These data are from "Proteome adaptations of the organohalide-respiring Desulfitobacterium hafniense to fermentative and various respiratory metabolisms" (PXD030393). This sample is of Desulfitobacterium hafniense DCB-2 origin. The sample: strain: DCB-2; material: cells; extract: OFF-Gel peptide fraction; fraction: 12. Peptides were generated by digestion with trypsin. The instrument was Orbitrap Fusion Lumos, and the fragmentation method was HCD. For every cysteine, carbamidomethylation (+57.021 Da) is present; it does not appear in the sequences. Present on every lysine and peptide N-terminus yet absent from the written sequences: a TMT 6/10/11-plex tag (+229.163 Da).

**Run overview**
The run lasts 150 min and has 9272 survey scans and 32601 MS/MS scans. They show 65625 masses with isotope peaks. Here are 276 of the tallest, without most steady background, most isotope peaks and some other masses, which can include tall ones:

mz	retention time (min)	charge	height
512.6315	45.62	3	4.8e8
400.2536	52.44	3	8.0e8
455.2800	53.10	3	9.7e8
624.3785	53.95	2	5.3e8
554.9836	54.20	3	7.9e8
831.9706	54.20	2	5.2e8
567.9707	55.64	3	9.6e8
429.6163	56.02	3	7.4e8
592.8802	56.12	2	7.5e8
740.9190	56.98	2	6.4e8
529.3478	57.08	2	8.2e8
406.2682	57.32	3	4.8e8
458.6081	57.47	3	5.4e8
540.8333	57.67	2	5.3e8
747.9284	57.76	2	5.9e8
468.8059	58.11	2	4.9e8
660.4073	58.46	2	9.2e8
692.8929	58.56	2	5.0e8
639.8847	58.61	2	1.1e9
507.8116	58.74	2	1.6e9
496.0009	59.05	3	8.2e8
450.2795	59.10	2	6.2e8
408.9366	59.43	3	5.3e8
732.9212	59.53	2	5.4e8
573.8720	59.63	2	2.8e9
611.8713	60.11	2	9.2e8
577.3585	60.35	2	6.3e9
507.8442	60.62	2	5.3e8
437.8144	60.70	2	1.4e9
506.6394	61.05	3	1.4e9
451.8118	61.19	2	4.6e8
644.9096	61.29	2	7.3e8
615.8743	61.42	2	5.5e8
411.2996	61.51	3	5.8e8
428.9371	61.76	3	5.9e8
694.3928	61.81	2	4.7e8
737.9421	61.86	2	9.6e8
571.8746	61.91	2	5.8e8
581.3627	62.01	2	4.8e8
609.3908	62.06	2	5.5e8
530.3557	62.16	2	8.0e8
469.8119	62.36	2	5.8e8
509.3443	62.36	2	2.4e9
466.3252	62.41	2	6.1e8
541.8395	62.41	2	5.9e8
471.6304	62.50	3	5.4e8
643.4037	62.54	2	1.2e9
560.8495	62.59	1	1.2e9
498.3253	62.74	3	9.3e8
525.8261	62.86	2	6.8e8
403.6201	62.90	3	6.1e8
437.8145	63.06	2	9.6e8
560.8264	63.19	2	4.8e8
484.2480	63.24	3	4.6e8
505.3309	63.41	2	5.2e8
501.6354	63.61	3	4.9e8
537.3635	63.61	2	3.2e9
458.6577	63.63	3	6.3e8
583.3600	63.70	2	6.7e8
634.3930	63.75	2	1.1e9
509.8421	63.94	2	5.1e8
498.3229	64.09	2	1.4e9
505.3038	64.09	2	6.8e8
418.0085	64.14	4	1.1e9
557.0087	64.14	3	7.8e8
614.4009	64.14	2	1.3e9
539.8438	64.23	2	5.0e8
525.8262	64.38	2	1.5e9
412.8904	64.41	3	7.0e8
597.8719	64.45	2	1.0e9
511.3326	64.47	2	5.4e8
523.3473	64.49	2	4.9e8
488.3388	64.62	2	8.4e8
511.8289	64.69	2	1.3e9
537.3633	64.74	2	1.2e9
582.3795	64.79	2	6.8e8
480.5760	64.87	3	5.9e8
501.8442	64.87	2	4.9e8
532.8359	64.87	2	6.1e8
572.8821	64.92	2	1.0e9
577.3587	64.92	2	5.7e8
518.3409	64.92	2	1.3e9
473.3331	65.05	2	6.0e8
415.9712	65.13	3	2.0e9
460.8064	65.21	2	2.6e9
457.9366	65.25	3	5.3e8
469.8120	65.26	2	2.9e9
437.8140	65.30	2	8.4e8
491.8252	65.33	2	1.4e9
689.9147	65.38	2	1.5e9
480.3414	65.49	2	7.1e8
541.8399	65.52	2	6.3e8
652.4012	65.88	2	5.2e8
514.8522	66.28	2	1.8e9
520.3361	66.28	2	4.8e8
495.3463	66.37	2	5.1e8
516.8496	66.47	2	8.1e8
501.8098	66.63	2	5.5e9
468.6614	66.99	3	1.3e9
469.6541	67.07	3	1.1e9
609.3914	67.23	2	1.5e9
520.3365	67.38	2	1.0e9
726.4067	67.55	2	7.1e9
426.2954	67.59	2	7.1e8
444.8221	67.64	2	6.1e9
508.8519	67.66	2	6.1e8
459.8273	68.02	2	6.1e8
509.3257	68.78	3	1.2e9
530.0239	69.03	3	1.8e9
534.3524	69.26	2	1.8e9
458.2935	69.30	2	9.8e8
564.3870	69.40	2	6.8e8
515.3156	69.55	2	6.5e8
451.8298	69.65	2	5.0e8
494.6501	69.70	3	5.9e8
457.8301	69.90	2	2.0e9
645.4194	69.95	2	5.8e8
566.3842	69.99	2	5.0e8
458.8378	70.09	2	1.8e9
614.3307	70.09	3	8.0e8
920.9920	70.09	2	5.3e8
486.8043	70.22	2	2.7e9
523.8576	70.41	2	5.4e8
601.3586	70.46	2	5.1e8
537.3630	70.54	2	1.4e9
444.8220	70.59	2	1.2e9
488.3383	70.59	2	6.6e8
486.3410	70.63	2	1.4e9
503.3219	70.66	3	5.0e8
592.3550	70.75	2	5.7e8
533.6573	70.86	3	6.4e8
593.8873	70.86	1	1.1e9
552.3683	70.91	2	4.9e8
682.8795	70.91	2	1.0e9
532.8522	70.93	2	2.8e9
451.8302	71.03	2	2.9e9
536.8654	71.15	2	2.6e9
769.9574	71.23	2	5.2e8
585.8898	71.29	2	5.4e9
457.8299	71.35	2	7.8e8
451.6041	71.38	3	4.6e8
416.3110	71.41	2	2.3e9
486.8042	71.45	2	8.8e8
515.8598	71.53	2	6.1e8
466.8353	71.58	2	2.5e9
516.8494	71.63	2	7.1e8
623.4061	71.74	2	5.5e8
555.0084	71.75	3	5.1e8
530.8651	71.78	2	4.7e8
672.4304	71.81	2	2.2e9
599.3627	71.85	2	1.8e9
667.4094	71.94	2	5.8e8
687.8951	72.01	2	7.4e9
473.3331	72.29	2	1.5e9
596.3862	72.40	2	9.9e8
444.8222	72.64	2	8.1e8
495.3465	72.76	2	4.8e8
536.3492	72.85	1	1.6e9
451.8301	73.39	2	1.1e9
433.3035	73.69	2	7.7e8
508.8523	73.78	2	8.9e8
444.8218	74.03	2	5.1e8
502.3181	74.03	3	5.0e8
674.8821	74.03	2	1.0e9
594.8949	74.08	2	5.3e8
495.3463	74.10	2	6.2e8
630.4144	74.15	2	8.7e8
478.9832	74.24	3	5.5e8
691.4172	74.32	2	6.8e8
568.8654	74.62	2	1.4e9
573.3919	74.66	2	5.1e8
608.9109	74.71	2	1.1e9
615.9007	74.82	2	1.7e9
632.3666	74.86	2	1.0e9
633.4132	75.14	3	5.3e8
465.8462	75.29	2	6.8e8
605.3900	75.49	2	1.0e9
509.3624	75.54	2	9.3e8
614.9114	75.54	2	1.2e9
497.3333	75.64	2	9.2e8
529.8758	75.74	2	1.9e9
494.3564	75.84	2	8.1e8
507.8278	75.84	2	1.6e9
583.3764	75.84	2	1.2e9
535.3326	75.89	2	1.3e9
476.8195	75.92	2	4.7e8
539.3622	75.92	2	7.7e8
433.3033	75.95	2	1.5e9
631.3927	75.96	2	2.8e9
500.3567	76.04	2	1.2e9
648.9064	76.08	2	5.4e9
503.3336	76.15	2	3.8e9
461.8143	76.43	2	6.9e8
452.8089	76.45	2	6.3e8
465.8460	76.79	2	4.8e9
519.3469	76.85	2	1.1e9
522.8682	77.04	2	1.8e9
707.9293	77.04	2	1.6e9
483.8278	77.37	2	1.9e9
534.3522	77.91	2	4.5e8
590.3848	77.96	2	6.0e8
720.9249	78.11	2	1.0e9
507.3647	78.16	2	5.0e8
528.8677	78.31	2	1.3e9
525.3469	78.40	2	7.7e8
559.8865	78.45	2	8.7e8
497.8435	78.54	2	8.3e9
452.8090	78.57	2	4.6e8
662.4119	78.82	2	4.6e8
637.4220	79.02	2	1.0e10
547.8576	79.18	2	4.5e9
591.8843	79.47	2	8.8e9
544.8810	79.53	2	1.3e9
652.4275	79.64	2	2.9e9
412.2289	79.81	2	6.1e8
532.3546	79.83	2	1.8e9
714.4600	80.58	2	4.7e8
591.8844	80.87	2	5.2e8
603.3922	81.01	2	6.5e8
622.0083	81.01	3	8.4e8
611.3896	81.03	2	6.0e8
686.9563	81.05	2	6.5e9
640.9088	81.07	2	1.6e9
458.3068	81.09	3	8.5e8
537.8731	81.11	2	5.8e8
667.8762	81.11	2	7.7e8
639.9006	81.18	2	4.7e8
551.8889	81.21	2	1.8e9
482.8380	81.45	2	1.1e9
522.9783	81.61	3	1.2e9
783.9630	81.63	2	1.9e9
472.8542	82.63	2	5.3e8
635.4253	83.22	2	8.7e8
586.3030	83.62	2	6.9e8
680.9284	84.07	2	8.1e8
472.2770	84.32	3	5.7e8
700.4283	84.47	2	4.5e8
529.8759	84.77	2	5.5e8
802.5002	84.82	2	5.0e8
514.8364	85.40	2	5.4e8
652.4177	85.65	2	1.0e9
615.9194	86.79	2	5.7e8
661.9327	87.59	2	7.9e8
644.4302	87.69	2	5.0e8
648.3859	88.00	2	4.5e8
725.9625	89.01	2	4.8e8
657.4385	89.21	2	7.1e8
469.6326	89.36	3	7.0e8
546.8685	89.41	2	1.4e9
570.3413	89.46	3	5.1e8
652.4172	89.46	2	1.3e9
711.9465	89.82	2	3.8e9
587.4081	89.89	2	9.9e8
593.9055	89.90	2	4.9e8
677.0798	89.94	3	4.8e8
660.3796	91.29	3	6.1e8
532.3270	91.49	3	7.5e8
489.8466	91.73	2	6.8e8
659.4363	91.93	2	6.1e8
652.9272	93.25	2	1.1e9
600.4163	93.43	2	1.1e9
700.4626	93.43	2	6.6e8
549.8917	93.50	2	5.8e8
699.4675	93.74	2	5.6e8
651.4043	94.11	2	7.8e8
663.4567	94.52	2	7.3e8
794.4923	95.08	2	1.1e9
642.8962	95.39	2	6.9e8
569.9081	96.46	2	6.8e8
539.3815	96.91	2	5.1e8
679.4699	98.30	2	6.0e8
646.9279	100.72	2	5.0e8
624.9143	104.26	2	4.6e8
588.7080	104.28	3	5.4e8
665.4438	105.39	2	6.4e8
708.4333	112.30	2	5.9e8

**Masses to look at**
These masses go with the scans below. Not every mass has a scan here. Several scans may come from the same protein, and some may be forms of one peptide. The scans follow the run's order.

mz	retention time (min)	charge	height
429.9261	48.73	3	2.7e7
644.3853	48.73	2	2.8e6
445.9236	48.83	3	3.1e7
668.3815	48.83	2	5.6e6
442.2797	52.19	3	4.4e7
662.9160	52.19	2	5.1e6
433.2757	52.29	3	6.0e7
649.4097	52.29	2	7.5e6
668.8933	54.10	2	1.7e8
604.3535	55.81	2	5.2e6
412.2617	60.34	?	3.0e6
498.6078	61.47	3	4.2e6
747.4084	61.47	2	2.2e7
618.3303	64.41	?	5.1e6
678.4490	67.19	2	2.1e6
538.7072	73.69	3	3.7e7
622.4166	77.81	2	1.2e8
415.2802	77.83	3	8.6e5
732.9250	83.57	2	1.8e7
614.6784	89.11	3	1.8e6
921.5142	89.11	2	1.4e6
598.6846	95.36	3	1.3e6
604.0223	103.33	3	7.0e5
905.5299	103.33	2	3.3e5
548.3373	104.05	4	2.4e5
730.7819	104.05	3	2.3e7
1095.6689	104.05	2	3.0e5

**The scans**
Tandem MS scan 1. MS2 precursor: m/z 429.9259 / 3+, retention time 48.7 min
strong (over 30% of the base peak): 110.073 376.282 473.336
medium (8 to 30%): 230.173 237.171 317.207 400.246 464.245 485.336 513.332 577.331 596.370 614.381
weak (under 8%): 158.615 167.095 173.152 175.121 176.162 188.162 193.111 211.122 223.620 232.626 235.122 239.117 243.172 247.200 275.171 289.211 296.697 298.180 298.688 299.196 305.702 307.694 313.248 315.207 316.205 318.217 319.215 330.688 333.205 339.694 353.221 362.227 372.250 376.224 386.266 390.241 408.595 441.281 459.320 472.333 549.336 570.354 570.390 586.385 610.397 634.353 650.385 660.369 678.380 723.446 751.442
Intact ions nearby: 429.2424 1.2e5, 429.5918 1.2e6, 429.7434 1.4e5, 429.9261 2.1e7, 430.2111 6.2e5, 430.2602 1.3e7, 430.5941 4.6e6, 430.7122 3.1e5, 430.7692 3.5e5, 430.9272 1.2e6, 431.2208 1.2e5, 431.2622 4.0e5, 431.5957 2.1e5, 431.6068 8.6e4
Likeliest peptide: SM[Oxidation]ITHPK
Probability: 0.99
Protein: Peptidase M42 family protein (Dhaf_2766, B8FX71)
Fragment matches: 473.336 -> y2 | 110.073 -> immonium H | 376.282 -> y1 | 230.173 -> whole tag | 614.381 -> b4-CH4SO | 464.245 -> b2 | 400.246 -> b2-CH4SO | 237.171 -> y2++ | 513.332 -> b3-CH4SO | 317.207 -> b1 | 577.331 -> b3 | 549.336 -> a3 | 678.380 -> b4 | 305.702 -> y3++ | 289.211 -> a1 | 211.122 -> internal TH-CO | 660.369 -> b4-H2O | 408.595 -> precursor-CH4SO+++ | 239.117 -> internal TH | 610.397 -> y3 | 235.122 -> internal HP | 751.442 -> b5-CH4SO | 650.385 -> a4

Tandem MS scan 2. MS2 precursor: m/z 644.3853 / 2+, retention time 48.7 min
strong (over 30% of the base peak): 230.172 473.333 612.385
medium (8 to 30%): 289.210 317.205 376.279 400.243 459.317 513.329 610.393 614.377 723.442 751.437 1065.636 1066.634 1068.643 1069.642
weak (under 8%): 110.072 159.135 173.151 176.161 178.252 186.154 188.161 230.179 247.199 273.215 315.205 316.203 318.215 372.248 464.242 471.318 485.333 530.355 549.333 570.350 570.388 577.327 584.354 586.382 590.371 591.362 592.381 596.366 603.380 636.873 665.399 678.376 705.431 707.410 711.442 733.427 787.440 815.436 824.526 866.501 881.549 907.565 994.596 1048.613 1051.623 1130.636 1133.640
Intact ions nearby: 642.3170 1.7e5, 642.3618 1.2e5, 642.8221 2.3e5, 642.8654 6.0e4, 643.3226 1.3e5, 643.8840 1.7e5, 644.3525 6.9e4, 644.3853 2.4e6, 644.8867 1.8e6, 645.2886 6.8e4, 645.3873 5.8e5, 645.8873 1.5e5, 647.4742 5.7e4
Same neutral mass as scan 1, at another charge and at about the same time. The peaks in common include that scan's b1, b2, b3, b4, y1, y2 and y3.
Likeliest peptide: SM[Oxidation]ITHPK
Probability: 0.99
Protein: Peptidase M42 family protein (Dhaf_2766, B8FX71)
Fragment matches: 473.333 -> y2 | 612.385 -> precursor-CH4SO++ | 230.172 -> whole tag | 751.437 -> b5-CH4SO | 614.377 -> b4-CH4SO | 513.329 -> b3-CH4SO | 400.243 -> b2-CH4SO | 376.279 -> y1 | 610.393 -> y3 | 317.205 -> b1 | 289.210 -> a1 | 711.442 -> y4 | 110.072 -> immonium H | 678.376 -> b4 | 464.242 -> b2 | 815.436 -> b5 | 907.565 -> y6-CH4SO | 824.526 -> y5 | 549.333 -> a3 | 592.381 -> y3-H2O | 787.440 -> a5 | 577.327 -> b3

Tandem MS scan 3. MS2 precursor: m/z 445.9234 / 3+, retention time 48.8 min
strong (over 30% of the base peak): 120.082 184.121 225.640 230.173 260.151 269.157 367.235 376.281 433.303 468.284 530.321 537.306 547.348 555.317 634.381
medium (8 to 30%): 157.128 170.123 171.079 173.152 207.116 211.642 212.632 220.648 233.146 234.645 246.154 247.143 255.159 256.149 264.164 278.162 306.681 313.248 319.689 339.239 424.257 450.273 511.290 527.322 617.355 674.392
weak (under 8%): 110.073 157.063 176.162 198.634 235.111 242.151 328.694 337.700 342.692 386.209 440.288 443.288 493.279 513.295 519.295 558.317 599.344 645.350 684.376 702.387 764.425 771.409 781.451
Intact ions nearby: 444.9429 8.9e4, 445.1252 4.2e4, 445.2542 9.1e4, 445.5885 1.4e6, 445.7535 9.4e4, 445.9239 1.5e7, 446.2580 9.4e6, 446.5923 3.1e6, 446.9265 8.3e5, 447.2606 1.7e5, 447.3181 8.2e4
Likeliest peptide: HTSFSNGK
Probability: 0.99
Protein: Nitrate reductase (napA, B8G227)
Fragment matches: 120.082 -> immonium F | 433.303 -> y2 | 230.173 -> whole tag | 367.235 -> b1 | 269.157 -> b3-H2O++ | 555.317 -> b3 | 547.348 -> y3 | 537.306 -> b3-H2O | 634.381 -> y4 | 225.640 -> b2-H2O++ | 184.121 -> b1++ | 376.281 -> y1 | 468.284 -> b2 | 530.321 -> y3-NH3 | 339.239 -> a1 | 234.645 -> b2++ | 617.355 -> y4-NH3 | 207.116 -> internal SF-CO | 278.162 -> b3++ | 527.322 -> a3 | 450.273 -> b2-H2O | 674.392 -> a4 | 440.288 -> a2 | 702.387 -> b4 | 235.111 -> internal SF | 386.209 -> b5-H2O++ | 771.409 -> b5-H2O | 110.073 -> immonium H | 781.451 -> y5 | 342.692 -> b4-H2O++ | 764.425 -> y5-NH3 | 684.376 -> b4-H2O

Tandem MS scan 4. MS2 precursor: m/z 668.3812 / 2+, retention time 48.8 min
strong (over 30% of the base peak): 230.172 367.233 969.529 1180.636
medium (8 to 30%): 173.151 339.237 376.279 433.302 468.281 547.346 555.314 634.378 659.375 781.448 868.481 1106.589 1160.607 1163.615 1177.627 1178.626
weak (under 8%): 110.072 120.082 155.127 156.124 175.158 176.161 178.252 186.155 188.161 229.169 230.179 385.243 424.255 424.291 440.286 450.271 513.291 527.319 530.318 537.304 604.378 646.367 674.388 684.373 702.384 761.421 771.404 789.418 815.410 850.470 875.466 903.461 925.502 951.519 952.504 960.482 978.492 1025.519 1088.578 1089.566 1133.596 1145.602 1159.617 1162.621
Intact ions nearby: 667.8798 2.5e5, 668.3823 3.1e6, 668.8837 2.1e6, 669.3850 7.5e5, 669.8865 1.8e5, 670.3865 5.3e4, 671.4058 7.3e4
Same neutral mass as scan 3, in a different charge state and at about the same time. The peaks in common include that scan's b2, b3, b4, y1, y2, y3, y4 and y5.
Likeliest peptide: HTSFSNGK
Probability: 0.99
Protein: Nitrate reductase (napA, B8G227)
Fragment matches: 230.172 -> whole tag | 969.529 -> y7 | 367.233 -> b1 | 868.481 -> y6 | 339.237 -> a1 | 634.378 -> y4 | 781.448 -> y5 | 433.302 -> y2 | 659.375 -> precursor-H2O++ | 468.281 -> b2 | 547.346 -> y3 | 555.314 -> b3 | 376.279 -> y1 | 903.461 -> b6 | 674.388 -> a4 | 702.384 -> b4 | 537.304 -> b3-H2O | 960.482 -> b7 | 110.072 -> immonium H | 440.286 -> a2 | 789.418 -> b5 | 951.519 -> y7-H2O | 952.504 -> y7-NH3 | 684.373 -> b4-H2O | 527.319 -> a3 | 850.470 -> y6-H2O | 875.466 -> a6 | 761.421 -> a5 | 120.082 -> immonium F | 450.271 -> b2-H2O | 771.404 -> b5-H2O | 530.318 -> y3-NH3

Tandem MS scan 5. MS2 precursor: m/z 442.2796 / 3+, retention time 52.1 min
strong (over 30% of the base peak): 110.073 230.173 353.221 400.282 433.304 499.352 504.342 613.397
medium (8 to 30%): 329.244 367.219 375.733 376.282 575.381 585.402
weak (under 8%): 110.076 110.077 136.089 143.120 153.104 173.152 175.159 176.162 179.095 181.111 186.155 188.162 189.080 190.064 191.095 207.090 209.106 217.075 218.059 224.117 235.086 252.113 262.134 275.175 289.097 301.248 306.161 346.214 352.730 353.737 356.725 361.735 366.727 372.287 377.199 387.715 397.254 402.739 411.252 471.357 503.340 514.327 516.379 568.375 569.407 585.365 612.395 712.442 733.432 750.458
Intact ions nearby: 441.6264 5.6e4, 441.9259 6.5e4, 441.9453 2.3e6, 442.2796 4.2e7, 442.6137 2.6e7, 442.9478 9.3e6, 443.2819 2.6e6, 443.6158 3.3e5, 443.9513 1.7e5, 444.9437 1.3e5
Likeliest peptide: VAVNHAAGK
Probability: 0.99
Protein: 3-dehydroquinate synthase (aroB, B8FQ90)
Fragment matches: 110.073 -> immonium H | 613.397 -> b4 | 504.342 -> y3 | 400.282 -> b2 | 230.173 -> whole tag | 499.352 -> b3 | 433.304 -> y2 | 575.381 -> y4 | 329.244 -> b1 | 367.219 -> b5-NH3++ | 375.733 -> b5++ | 376.282 -> y1 | 585.402 -> a4 | 209.106 -> internal HA | 301.248 -> a1 | 471.357 -> a3 | 181.111 -> internal HA-CO | 372.287 -> a2 | 252.113 -> internal NH | 356.725 -> y5++ | 224.117 -> internal NH-CO | 366.727 -> b5-H2O++ | 411.252 -> b6++ | 402.739 -> b6-NH3++ | 733.432 -> b5-NH3 | 712.442 -> y5 | 750.458 -> b5

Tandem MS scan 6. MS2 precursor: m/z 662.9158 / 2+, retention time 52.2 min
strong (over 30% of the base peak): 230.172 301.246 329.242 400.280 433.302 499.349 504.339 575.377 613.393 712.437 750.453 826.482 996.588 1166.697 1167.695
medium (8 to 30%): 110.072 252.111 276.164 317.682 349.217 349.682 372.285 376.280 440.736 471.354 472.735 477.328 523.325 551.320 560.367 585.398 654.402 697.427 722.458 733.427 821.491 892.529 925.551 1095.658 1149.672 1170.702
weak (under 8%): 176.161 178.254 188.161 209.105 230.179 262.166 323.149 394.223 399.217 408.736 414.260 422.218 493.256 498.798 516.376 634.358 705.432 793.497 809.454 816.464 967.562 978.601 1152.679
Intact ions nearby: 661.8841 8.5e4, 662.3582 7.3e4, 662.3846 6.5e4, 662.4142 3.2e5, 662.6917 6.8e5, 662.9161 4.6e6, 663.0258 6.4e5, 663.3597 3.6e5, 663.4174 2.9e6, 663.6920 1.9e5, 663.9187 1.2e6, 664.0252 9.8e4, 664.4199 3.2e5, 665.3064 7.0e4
Same neutral mass as scan 5, in a different charge state and at about the same time. The peaks in common include scan 5's b3, b4, b5, y1, y2, y3, y4 and y5.
Likeliest peptide: VAVNHAAGK
Probability: 0.99
Protein: 3-dehydroquinate synthase (aroB, B8FQ90)
Fragment matches: 230.172 -> whole tag | 400.280 -> b2 | 575.377 -> y4 | 504.339 -> y3 | 613.393 -> b4 | 329.242 -> b1 | 750.453 -> b5 | 712.437 -> y5 | 499.349 -> b3 | 826.482 -> y6 | 301.246 -> a1 | 433.302 -> y2 | 996.588 -> y8 | 821.491 -> b6 | 110.072 -> immonium H | 376.280 -> y1 | 654.402 -> precursor-NH3++ | 722.458 -> a5 | 925.551 -> y7 | 892.529 -> b7 | 471.354 -> a3 | 252.111 -> internal NH | 372.285 -> a2 | 585.398 -> a4 | 733.427 -> b5-NH3 | 809.454 -> y6-NH3 | 422.218 -> internal AVNH | 323.149 -> internal NHA | 793.497 -> a6 | 498.798 -> y8++ | 209.105 -> internal HA

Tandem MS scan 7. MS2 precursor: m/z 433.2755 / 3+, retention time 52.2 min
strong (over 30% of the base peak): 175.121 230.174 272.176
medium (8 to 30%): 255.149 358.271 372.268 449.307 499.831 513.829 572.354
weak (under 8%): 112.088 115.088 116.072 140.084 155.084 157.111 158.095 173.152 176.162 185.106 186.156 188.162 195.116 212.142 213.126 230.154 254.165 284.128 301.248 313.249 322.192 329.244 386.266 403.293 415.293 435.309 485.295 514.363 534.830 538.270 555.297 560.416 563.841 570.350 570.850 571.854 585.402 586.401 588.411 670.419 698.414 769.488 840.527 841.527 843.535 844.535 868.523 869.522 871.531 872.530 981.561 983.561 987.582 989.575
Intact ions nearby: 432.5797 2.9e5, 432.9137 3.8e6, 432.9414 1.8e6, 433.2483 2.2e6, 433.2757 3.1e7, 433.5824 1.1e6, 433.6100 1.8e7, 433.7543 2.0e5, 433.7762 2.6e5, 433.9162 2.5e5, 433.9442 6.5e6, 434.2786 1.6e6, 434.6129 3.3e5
Likeliest peptide: VGKPGEPR
Probability: 0.99
Protein: Nitrate reductase (napA, B8G227)
Fragment matches: 272.176 -> y2 | 230.174 -> whole tag | 175.121 -> y1 | 255.149 -> y2-NH3 | 513.829 -> b6++ | 372.268 -> b3++ | 449.307 -> b5++ | 358.271 -> a2 | 158.095 -> y1-NH3 | 555.297 -> y5 | 329.244 -> b1 | 301.248 -> a1 | 415.293 -> internal GK | 254.165 -> y2-H2O | 386.266 -> b2 | 284.128 -> internal PGE | 485.295 -> y7++ | 538.270 -> y5-NH3 | 155.084 -> internal PG | 157.111 -> y1-H2O | 112.088 -> immonium R-NH3

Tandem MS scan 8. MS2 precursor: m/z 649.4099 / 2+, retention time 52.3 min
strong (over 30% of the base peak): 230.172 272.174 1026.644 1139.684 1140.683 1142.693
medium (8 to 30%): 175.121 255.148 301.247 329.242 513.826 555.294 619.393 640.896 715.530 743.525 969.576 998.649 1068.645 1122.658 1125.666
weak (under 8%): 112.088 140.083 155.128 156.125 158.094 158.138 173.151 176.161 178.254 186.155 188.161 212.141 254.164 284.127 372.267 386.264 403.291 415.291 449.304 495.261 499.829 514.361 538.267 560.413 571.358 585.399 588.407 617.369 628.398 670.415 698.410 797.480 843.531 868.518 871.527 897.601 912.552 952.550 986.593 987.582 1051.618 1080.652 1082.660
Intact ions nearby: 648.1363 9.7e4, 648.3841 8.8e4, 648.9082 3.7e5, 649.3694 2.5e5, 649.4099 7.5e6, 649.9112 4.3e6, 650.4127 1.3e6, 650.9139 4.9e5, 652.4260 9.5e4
Same neutral mass as scan 7, in a different charge state and at about the same time. Recurring here: scan 7's b1, b2, b5++, b6++, y1, y2 and y5.
Likeliest peptide: VGKPGEPR
Probability: 0.99
Protein: Nitrate reductase (napA, B8G227)
Fragment matches: 272.174 -> y2 | 230.172 -> whole tag | 1026.644 -> b6 | 640.896 -> precursor-NH3++ | 743.525 -> b3 | 998.649 -> a6 | 175.121 -> y1 | 969.576 -> y7 | 555.294 -> y5 | 255.148 -> y2-NH3 | 715.530 -> a3 | 513.826 -> b6++ | 329.242 -> b1 | 301.247 -> a1 | 415.291 -> internal GK | 386.264 -> b2 | 897.601 -> b5 | 538.267 -> y5-NH3 | 952.550 -> y7-NH3 | 254.164 -> y2-H2O | 158.094 -> y1-NH3 | 284.127 -> internal PGE | 449.304 -> b5++ | 912.552 -> y6 | 112.088 -> immonium R-NH3

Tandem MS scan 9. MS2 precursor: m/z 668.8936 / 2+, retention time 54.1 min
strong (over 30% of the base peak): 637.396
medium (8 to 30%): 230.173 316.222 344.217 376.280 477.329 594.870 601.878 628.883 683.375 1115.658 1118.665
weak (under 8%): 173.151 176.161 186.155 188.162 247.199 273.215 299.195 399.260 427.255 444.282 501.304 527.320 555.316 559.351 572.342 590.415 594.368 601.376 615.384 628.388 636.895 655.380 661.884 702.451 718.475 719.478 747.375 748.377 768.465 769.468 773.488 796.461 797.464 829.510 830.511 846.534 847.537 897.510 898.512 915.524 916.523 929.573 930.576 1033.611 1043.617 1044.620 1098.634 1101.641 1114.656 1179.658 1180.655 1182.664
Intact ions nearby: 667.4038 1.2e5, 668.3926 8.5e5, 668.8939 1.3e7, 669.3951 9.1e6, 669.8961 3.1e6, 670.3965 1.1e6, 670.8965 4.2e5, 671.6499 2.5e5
Likeliest peptide: NM[Oxidation]QQITK
Probability: 0.99
Protein: ATP synthase gamma chain (atpG, B8FZ35)
Fragment matches: 230.173 -> whole tag | 316.222 -> a1 | 477.329 -> y2 | 344.217 -> b1 | 376.280 -> y1 | 683.375 -> b4-CH4SO | 636.895 -> precursor-CH4SO++ | 590.415 -> y3 | 555.316 -> b3-CH4SO | 427.255 -> b2-CH4SO | 796.461 -> b5-CH4SO | 718.475 -> y4 | 929.573 -> y6-CH4SO | 846.534 -> y5 | 829.510 -> y5-NH3 | 747.375 -> b4 | 897.510 -> b6-CH4SO

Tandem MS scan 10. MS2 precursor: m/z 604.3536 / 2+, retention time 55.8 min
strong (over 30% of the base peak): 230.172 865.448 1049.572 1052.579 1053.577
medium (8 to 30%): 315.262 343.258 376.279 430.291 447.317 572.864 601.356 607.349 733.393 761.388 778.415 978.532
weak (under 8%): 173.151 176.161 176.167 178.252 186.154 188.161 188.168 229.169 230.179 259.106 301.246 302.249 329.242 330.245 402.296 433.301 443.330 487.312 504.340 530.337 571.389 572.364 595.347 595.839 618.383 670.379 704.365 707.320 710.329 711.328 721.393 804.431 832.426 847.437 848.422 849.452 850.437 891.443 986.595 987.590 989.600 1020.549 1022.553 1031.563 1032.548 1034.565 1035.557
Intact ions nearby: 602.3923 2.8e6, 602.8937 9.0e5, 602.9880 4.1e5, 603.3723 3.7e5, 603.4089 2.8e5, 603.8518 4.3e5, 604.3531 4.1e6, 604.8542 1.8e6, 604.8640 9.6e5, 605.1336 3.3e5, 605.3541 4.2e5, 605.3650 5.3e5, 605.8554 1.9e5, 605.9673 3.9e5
Likeliest peptide: ISGNCAK
Probability: 0.99
Protein: Small ribosomal subunit protein bS18 (rpsR, Q24MB9)
Fragment matches: 230.172 -> whole tag | 865.448 -> y6 | 315.262 -> a1 | 343.258 -> b1 | 376.279 -> y1 | 778.415 -> y5 | 761.388 -> b5 | 733.393 -> a5 | 447.317 -> y2 | 607.349 -> y3 | 601.356 -> b4 | 430.291 -> b2 | 832.426 -> b6 | 721.393 -> y4 | 804.431 -> a6 | 487.312 -> b3 | 595.839 -> precursor-NH3++ | 595.347 -> precursor-H2O++ | 402.296 -> a2 | 848.422 -> y6-NH3 | 847.437 -> y6-H2O | 704.365 -> y4-NH3 | 259.106 -> internal SGN

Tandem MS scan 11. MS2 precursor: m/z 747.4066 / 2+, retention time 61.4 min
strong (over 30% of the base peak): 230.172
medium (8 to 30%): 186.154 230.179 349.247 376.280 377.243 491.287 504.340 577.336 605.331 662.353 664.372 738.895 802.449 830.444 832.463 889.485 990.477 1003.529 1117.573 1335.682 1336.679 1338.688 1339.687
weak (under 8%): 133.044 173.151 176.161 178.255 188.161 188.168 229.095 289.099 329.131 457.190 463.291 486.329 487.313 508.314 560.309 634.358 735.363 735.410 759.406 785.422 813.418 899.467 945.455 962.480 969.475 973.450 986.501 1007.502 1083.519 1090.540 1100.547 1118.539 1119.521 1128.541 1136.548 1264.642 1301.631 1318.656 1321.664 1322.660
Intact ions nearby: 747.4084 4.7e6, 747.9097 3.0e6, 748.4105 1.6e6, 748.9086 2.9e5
Likeliest peptide: FNNGPACQK
Probability: 0.99
Protein: Glyceraldehyde-3-phosphate dehydrogenase (Dhaf_2781, B8FX86)
Fragment matches: 230.172 -> whole tag | 889.485 -> y6 | 832.463 -> y5 | 605.331 -> b3 | 491.287 -> b2 | 377.243 -> b1 | 664.372 -> y3 | 376.280 -> y1 | 662.353 -> b4 | 349.247 -> a1 | 577.336 -> a3 | 504.340 -> y2 | 1117.573 -> y8 | 738.895 -> precursor-NH3++ | 830.444 -> b6 | 802.449 -> a6 | 1003.529 -> y7 | 990.477 -> b7 | 463.291 -> a2 | 962.480 -> a7 | 634.358 -> a4 | 1100.547 -> y8-NH3 | 1118.539 -> b8 | 759.406 -> b5 | 735.410 -> y4 | 986.501 -> y7-NH3 | 487.313 -> y2-NH3 | 329.131 -> internal PAC | 289.099 -> internal CQ | 973.450 -> b7-NH3 | 813.418 -> b6-NH3 | 229.095 -> internal NN | 133.044 -> immonium C(cam) | 457.190 -> internal PACQ | 1090.540 -> a8 | 486.329 -> y2-H2O

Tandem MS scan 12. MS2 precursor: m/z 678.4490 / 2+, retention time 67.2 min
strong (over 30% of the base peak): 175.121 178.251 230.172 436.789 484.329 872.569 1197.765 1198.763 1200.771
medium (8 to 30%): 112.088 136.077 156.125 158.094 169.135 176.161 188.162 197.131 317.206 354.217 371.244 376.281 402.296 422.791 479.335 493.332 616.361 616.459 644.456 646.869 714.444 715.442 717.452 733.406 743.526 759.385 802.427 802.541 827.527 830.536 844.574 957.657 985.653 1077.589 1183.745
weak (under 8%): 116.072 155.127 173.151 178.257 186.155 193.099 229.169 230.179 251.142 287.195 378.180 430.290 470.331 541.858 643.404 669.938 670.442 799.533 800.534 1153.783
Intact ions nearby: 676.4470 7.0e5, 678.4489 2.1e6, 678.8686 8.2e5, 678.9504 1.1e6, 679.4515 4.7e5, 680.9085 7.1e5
Likeliest peptide: GKVEIPVR
Probability: 0.99
Protein: Nitrate reductase (napA, B8G227)
Fragment matches: 230.172 -> whole tag | 175.121 -> y1 | 436.789 -> b4++ | 872.569 -> b4 | 484.329 -> y4 | 371.244 -> y3 | 644.456 -> b2 | 985.653 -> b5 | 844.574 -> a4 | 354.217 -> y3-NH3 | 957.657 -> a5 | 493.332 -> b5++ | 158.094 -> y1-NH3 | 743.526 -> b3 | 112.088 -> immonium R-NH3 | 616.459 -> a2 | 287.195 -> b1 | 541.858 -> b6++ | 670.442 -> precursor-NH3++ 13C | 669.938 -> precursor-NH3++

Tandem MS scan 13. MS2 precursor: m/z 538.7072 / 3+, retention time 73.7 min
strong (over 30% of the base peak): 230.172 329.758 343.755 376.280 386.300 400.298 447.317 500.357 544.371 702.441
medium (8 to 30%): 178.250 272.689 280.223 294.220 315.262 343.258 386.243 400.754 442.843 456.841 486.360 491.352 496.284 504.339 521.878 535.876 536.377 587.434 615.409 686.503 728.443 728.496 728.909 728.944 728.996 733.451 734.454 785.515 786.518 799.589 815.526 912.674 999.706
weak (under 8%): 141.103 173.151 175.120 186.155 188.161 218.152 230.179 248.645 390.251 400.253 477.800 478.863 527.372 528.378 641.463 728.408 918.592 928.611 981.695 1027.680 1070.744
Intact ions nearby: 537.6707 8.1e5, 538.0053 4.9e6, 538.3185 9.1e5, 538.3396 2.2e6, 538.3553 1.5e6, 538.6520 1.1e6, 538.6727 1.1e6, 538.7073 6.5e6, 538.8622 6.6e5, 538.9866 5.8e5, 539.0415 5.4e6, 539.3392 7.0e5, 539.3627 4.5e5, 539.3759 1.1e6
Likeliest peptide: KVIISAPAK
Probability: 0.99
Protein: Glyceraldehyde-3-phosphate dehydrogenase (Dhaf_2781, B8FX86)
Fragment matches: 544.371 -> y3 | 230.172 -> whole tag | 400.298 -> b3++ | 343.755 -> b2++ | 376.280 -> y1 | 702.441 -> y5 | 500.357 -> b5++ | 447.317 -> y2 | 456.841 -> b4++ | 294.220 -> b1++ | 615.409 -> y4 | 815.526 -> y6 | 587.434 -> b1 | 799.589 -> b3 | 686.503 -> b2 | 999.706 -> b5 | 272.689 -> y3++ | 491.352 -> b5-H2O++ | 536.377 -> b6++ 13C | 535.876 -> b6++ | 912.674 -> b4 | 928.611 -> y7 | 1070.744 -> b6 | 981.695 -> b5-H2O | 1027.680 -> y8

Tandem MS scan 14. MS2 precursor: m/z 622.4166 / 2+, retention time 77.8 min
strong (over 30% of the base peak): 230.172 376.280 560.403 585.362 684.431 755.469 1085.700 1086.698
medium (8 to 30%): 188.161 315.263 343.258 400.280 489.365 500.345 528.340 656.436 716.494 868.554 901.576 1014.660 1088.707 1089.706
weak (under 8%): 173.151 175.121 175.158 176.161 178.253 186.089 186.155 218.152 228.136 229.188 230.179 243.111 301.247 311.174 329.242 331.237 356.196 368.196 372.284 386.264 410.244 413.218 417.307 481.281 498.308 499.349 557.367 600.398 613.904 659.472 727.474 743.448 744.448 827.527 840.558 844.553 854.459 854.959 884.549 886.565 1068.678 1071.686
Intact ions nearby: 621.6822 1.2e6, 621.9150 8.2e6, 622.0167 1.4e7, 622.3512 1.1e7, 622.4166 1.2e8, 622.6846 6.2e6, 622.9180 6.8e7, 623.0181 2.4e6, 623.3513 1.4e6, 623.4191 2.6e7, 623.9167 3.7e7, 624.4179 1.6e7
Likeliest peptide: LGQGVAIK
Probability: 0.99
Protein: Peptidase M42 family protein (Dhaf_2766, B8FX71)
Fragment matches: 230.172 -> whole tag | 376.280 -> y1 | 755.469 -> b6 | 684.431 -> b5 | 560.403 -> y3 | 585.362 -> b4 | 901.576 -> y7 | 656.436 -> a5 | 343.258 -> b1 | 315.263 -> a1 | 528.340 -> b3 | 489.365 -> y2 | 716.494 -> y5 | 868.554 -> b7 | 400.280 -> b2 | 500.345 -> a3 | 659.472 -> y4 | 727.474 -> a6 | 613.904 -> precursor-NH3++ | 844.553 -> y6 | 840.558 -> a7 | 557.367 -> a4 | 243.111 -> internal GQG | 827.527 -> y6-NH3 | 228.136 -> internal GVA | 186.089 -> internal GQ | 356.196 -> internal QGVA | 372.284 -> a2 | 884.549 -> y7-NH3

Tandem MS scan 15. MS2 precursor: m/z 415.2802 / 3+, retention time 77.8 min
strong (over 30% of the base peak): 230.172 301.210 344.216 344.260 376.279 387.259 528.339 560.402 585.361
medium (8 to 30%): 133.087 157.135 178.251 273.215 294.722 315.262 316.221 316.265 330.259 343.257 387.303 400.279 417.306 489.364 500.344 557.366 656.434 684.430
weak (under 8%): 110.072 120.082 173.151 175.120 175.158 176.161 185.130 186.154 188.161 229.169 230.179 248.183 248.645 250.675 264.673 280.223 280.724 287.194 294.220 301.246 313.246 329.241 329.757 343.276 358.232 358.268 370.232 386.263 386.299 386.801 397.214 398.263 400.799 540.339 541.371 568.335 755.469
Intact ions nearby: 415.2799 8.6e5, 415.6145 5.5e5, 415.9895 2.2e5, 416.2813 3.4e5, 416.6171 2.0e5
Same neutral mass as scan 14, in a different charge state and at about the same time. Recurring here: that scan's b2, b3, b4, b5, b6, y1, y2 and y3.
Likeliest peptide: LGQGVAIK
Probability: 0.99
Protein: Peptidase M42 family protein (Dhaf_2766, B8FX71)
Fragment matches: 230.172 -> whole tag | 585.361 -> b4 | 376.279 -> y1 | 528.339 -> b3 | 560.402 -> y3 | 489.364 -> y2 | 343.257 -> b1 | 400.279 -> b2 | 315.262 -> a1 | 656.434 -> a5 | 684.430 -> b5 | 500.344 -> a3 | 557.366 -> a4 | 568.335 -> b4-NH3 | 755.469 -> b6 | 358.268 -> y1-H2O

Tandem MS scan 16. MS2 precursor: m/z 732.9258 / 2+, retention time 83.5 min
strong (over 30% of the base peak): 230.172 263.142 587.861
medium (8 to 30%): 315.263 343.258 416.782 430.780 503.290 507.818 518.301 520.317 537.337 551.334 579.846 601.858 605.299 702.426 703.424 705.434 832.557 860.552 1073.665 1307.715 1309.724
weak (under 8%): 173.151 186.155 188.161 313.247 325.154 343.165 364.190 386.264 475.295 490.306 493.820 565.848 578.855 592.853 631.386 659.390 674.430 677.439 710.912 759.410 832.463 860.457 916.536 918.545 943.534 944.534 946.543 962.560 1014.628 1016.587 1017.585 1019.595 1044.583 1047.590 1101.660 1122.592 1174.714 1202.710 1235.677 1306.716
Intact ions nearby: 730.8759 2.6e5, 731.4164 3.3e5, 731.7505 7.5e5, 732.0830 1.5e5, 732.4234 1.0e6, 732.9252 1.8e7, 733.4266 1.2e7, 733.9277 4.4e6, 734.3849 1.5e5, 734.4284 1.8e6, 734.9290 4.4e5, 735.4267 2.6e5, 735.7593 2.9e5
Likeliest peptide: ICKPGSTPF
Probability: 0.99
Protein: Nitrate reductase (napA, B8G227)
Fragment matches: 230.172 -> whole tag | 263.142 -> y2 | 551.334 -> b6++ | 343.258 -> b1 | 503.290 -> b2 | 315.263 -> a1 | 601.858 -> b7++ | 832.557 -> a3 | 860.552 -> b3 | 605.299 -> y6 | 507.818 -> b5++ | 1073.665 -> a6 | 1174.714 -> a7 | 1101.660 -> b6 | 1122.592 -> y8 | 592.853 -> b7-H2O++ | 475.295 -> a2 | 343.165 -> internal PGST | 962.560 -> y7 | 1014.628 -> b5 | 1202.710 -> b7 | 364.190 -> y3

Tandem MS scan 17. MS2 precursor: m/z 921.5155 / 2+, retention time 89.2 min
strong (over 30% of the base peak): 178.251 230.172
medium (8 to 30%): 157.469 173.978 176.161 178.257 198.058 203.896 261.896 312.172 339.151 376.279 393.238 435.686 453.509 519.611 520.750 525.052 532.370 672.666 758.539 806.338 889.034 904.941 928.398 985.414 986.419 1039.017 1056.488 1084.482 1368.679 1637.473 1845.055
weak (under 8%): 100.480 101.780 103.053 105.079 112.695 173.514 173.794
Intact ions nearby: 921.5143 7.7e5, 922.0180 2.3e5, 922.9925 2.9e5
Likeliest peptide: YCGTGCGVLIGVK
Probability: 0.99
Protein: Nitrate reductase (napA, B8G227)
Fragment matches: 230.172 -> whole tag | 376.279 -> y1 | 1084.482 -> b8 | 393.238 -> b1 | 532.370 -> y3 | 1056.488 -> a8 | 758.539 -> y5 | 985.414 -> b7 | 928.398 -> b6

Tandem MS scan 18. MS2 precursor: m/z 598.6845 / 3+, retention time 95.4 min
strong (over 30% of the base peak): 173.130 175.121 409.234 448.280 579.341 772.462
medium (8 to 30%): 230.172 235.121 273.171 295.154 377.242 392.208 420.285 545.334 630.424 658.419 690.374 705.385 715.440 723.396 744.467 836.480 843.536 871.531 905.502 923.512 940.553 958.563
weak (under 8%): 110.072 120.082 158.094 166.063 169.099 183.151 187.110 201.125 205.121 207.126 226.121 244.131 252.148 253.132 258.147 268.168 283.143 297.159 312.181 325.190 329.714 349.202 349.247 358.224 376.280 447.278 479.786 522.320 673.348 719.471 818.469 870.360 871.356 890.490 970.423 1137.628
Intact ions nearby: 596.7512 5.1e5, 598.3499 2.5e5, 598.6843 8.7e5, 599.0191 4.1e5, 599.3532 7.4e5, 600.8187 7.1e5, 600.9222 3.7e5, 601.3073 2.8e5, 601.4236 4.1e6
Likeliest peptide: no confident match

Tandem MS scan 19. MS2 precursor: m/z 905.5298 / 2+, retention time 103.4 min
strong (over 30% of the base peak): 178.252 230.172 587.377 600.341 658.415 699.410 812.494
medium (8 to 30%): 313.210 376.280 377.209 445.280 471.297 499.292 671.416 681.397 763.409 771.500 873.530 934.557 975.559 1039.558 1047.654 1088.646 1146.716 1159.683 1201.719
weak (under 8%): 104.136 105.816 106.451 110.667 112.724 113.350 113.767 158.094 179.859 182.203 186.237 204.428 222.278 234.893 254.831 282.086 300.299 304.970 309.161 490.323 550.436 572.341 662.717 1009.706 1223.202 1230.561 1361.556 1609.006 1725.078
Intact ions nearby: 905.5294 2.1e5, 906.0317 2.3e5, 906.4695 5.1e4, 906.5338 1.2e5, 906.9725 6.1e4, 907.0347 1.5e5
Likeliest peptide: M[Oxidation]WTVIYIAPNK
Probability: 0.99
Protein: Glutamate decarboxylase (Dhaf_2412, B8FTK6)
Fragment matches: 587.377 -> y3 | 230.172 -> whole tag | 658.415 -> y4 | 600.341 -> b3-CH4SO | 812.494 -> b5-CH4SO | 699.410 -> b4-CH4SO | 975.559 -> b6-CH4SO | 376.280 -> y1 | 873.530 -> precursor-CH4SO++ | 771.500 -> y5 | 1088.646 -> b7-CH4SO | 499.292 -> b2-CH4SO | 377.209 -> b1 | 1047.654 -> y7 | 1159.683 -> b8-CH4SO | 934.557 -> y6 | 1146.716 -> y8 | 1039.558 -> b6 | 763.409 -> b4 | 490.323 -> y2

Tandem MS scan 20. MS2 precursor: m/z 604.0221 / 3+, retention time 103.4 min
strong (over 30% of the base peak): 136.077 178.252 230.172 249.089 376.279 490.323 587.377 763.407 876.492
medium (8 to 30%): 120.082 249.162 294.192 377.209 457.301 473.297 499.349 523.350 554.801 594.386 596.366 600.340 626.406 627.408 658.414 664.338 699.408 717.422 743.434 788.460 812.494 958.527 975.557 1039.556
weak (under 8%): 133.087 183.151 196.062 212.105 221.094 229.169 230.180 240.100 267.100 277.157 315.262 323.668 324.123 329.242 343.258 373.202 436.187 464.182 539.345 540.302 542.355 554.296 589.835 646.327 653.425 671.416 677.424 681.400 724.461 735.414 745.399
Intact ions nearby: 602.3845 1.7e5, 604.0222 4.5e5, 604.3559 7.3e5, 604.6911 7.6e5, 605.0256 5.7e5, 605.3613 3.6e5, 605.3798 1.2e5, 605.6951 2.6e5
Same neutral mass as scan 19, in a different charge state and at about the same time. The peaks in common include scan 19's b1, b4, b6, y1, y2, y3 and y4.
Likeliest peptide: M[Oxidation]WTVIYIAPNK
Probability: 0.99
Protein: Glutamate decarboxylase (Dhaf_2412, B8FTK6)
Fragment matches: 587.377 -> y3 | 136.077 -> immonium Y | 230.172 -> whole tag | 763.407 -> b4 | 876.492 -> b5 | 376.279 -> y1 | 490.323 -> y2 | 658.414 -> y4 | 294.192 -> y3++ | 1039.556 -> b6 | 812.494 -> b5-CH4SO | 664.338 -> b3 | 699.408 -> b4-CH4SO | 975.557 -> b6-CH4SO | 600.340 -> b3-CH4SO | 249.162 -> internal IY-CO | 377.209 -> b1 | 717.422 -> y10++ | 473.297 -> y2-NH3 | 745.399 -> b4-H2O | 646.327 -> b3-H2O | 735.414 -> a4 | 277.157 -> internal IY | 212.105 -> internal PN

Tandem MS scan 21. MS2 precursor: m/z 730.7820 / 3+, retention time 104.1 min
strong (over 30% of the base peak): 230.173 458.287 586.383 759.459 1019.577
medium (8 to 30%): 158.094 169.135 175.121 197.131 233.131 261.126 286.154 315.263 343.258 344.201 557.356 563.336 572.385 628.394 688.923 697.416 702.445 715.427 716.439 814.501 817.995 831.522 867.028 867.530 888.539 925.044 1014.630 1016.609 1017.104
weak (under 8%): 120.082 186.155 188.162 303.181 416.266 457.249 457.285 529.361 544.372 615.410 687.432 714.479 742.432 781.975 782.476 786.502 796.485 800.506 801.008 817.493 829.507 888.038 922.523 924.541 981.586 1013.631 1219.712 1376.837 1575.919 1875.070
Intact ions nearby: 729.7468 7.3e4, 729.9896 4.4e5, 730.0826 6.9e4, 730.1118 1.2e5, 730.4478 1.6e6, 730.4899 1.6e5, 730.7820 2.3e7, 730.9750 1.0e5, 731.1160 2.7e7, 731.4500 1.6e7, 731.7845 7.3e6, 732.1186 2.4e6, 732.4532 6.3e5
Likeliest peptide: IDVASVKPYPVFLGAR
Probability: 0.99
Protein: 3-dehydroquinate synthase (aroB, B8FQ90)
Fragment matches: 230.173 -> whole tag | 1019.577 -> y9 | 458.287 -> b2 | 586.383 -> b7++ | 759.459 -> y7 | 716.439 -> b9++ | 715.427 -> b5 | 175.121 -> y1 | 814.501 -> b6 | 628.394 -> b4 | 557.356 -> b3 | 315.263 -> a1 | 343.258 -> b1 | 344.201 -> internal PVF | 867.530 -> y14++ 13C | 925.044 -> y15++ 13C | 197.131 -> internal PV | 169.135 -> internal PV-CO | 233.131 -> internal PY-CO | 261.126 -> internal PY | 697.416 -> b5-H2O | 688.923 -> y10++ | 158.094 -> y1-NH3 | 286.154 -> y3-NH3 | 867.028 -> y14++ | 817.995 -> y13++ 13C | 563.336 -> y5 | 888.539 -> b12++ 13C | 796.485 -> b6-H2O | 922.523 -> y8 | 924.541 -> y15++ | 120.082 -> immonium F | 782.476 -> y12++ 13C | 416.266 -> y4 | 1376.837 -> y10 | 303.181 -> y3 | 529.361 -> a3 | 786.502 -> a6 | 781.975 -> y12++ | 742.432 -> y7-NH3 | 544.372 -> internal SVK | 888.038 -> b12++ | 615.410 -> internal ASVK | 687.432 -> a5 | 817.493 -> y13++ | 457.249 -> internal PYPV | 457.285 -> internal PVFL

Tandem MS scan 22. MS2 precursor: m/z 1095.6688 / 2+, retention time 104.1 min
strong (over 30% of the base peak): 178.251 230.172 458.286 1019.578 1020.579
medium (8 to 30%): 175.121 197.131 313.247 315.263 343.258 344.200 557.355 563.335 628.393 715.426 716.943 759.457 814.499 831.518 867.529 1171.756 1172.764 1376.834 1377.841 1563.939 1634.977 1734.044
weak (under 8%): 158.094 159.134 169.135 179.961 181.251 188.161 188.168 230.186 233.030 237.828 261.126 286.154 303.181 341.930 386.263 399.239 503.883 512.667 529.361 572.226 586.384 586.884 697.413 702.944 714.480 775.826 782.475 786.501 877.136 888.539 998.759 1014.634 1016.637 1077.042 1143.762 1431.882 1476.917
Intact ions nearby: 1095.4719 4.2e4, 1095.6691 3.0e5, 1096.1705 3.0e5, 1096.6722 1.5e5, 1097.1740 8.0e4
Same neutral mass as scan 21, at another charge and at about the same time. Shared peaks include scan 21's b5, b6, y1, y3, y5, y7, y9 and y10.
Likeliest peptide: IDVASVKPYPVFLGAR
Probability: 0.99
Protein: 3-dehydroquinate synthase (aroB, B8FQ90)
Fragment matches: 230.172 -> whole tag | 458.286 -> b2 | 1019.578 -> y9 | 715.426 -> b5 | 628.393 -> b4 | 315.263 -> a1 | 557.355 -> b3 | 343.258 -> b1 | 814.499 -> b6 | 175.121 -> y1 | 344.200 -> internal PVF | 759.457 -> y7 | 563.335 -> y5 | 197.131 -> internal PV | 1171.756 -> b7 | 1376.834 -> y10 | 529.361 -> a3 | 697.413 -> b5-H2O | 303.181 -> y3 | 1431.882 -> b9 | 1143.762 -> a7 | 399.239 -> y4-NH3 | 786.501 -> a6 | 286.154 -> y3-NH3 | 158.094 -> y1-NH3 | 261.126 -> internal PY | 169.135 -> internal PV-CO

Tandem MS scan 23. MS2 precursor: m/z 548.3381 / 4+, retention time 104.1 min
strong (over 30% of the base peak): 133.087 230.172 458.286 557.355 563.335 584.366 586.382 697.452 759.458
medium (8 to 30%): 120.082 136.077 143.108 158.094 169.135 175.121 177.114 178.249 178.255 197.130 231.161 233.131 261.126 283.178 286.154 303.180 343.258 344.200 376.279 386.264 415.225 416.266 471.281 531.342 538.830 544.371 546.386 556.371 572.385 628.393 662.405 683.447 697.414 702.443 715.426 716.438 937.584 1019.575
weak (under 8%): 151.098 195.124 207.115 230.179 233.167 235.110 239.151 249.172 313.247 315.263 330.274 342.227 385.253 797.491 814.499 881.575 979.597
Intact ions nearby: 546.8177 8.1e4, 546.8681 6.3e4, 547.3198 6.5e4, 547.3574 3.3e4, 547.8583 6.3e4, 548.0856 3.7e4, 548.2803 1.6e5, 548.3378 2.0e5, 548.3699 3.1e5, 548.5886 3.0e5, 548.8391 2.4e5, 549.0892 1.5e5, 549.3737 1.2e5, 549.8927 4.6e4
The same neutral mass as scan 22, at another charge and at about the same time. Recurring here: scan 22's b4, b5, b6, y1, y3, y5, y7 and y9.
Likeliest peptide: IDVASVKPYPVFLGAR
Probability: 0.99
Protein: 3-dehydroquinate synthase (aroB, B8FQ90)
Fragment matches: 230.172 -> whole tag | 586.382 -> b7++ | 759.458 -> y7 | 458.286 -> b2 | 563.335 -> y5 | 557.355 -> b3 | 233.131 -> internal PY-CO | 1019.575 -> y9 | 628.393 -> b4 | 715.426 -> b5 | 303.180 -> y3 | 544.371 -> internal SVK | 416.266 -> y4 | 136.077 -> immonium Y | 169.135 -> internal PV-CO | 716.438 -> b9++ | 175.121 -> y1 | 120.082 -> immonium F | 697.414 -> b5-H2O | 662.405 -> y6 | 261.126 -> internal PY | 197.130 -> internal PV | 343.258 -> b1 | 344.200 -> internal PVF | 158.094 -> y1-NH3 | 286.154 -> y3-NH3 | 814.499 -> b6 | 315.263 -> a1

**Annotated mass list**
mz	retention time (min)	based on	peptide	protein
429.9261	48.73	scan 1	SM[Oxidation]ITHPK	Peptidase M42 family protein (B8FX71)
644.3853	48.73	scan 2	SM[Oxidation]ITHPK	Peptidase M42 family protein (B8FX71)
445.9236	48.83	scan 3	HTSFSNGK	napA
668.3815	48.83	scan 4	HTSFSNGK	napA
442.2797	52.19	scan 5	VAVNHAAGK	aroB
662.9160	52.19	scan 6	VAVNHAAGK	aroB
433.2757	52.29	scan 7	VGKPGEPR	napA
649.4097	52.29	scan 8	VGKPGEPR	napA
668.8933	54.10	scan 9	NM[Oxidation]QQITK	atpG
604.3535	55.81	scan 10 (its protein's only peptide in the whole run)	ISGNCAK	rpsR (rests on one peptide)
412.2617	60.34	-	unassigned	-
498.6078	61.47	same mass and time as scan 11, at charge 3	FNNGPACQK	Glyceraldehyde-3-phosphate dehydrogenase (B8FX86)
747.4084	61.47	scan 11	FNNGPACQK	Glyceraldehyde-3-phosphate dehydrogenase (B8FX86)
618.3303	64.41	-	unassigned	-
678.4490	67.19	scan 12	GKVEIPVR	napA
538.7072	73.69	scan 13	KVIISAPAK	Glyceraldehyde-3-phosphate dehydrogenase (B8FX86)
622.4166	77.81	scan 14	LGQGVAIK	Peptidase M42 family protein (B8FX71)
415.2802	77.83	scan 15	LGQGVAIK	Peptidase M42 family protein (B8FX71)
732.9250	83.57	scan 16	ICKPGSTPF	napA
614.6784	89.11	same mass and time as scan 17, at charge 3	YCGTGCGVLIGVK	napA
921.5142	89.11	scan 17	YCGTGCGVLIGVK	napA
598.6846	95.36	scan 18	unassigned	-
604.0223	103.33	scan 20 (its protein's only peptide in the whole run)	M[Oxidation]WTVIYIAPNK	Glutamate decarboxylase (B8FTK6) (rests on one peptide)
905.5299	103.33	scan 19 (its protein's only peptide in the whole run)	M[Oxidation]WTVIYIAPNK	Glutamate decarboxylase (B8FTK6) (rests on one peptide)
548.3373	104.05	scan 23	IDVASVKPYPVFLGAR	aroB
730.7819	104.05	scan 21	IDVASVKPYPVFLGAR	aroB
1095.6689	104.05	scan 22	IDVASVKPYPVFLGAR	aroB

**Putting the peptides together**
- Scans 1, 2, 14 and 15: 2 peptides of Peptidase M42 family protein (Dhaf_2766, B8FX71). These scans cover residues 239-246 and 251-257 of its 336 residues.
- Scans 3, 4, 7, 8, 12, 16 and 17: 5 peptides of Nitrate reductase (napA, B8G227). These scans cover residues 57-69, 291-298, 374-382 and 701-716 of its 758 residues.
- Scans 5, 6, 21, 22 and 23: 2 peptides of 3-dehydroquinate synthase (aroB, B8FQ90). These scans cover residues 6-21 and 143-151 of its 360 residues.
- Scans 11 and 13: 2 peptides of Glyceraldehyde-3-phosphate dehydrogenase (Dhaf_2781, B8FX86). These scans cover residues 100-108 and 116-124 of its 334 residues.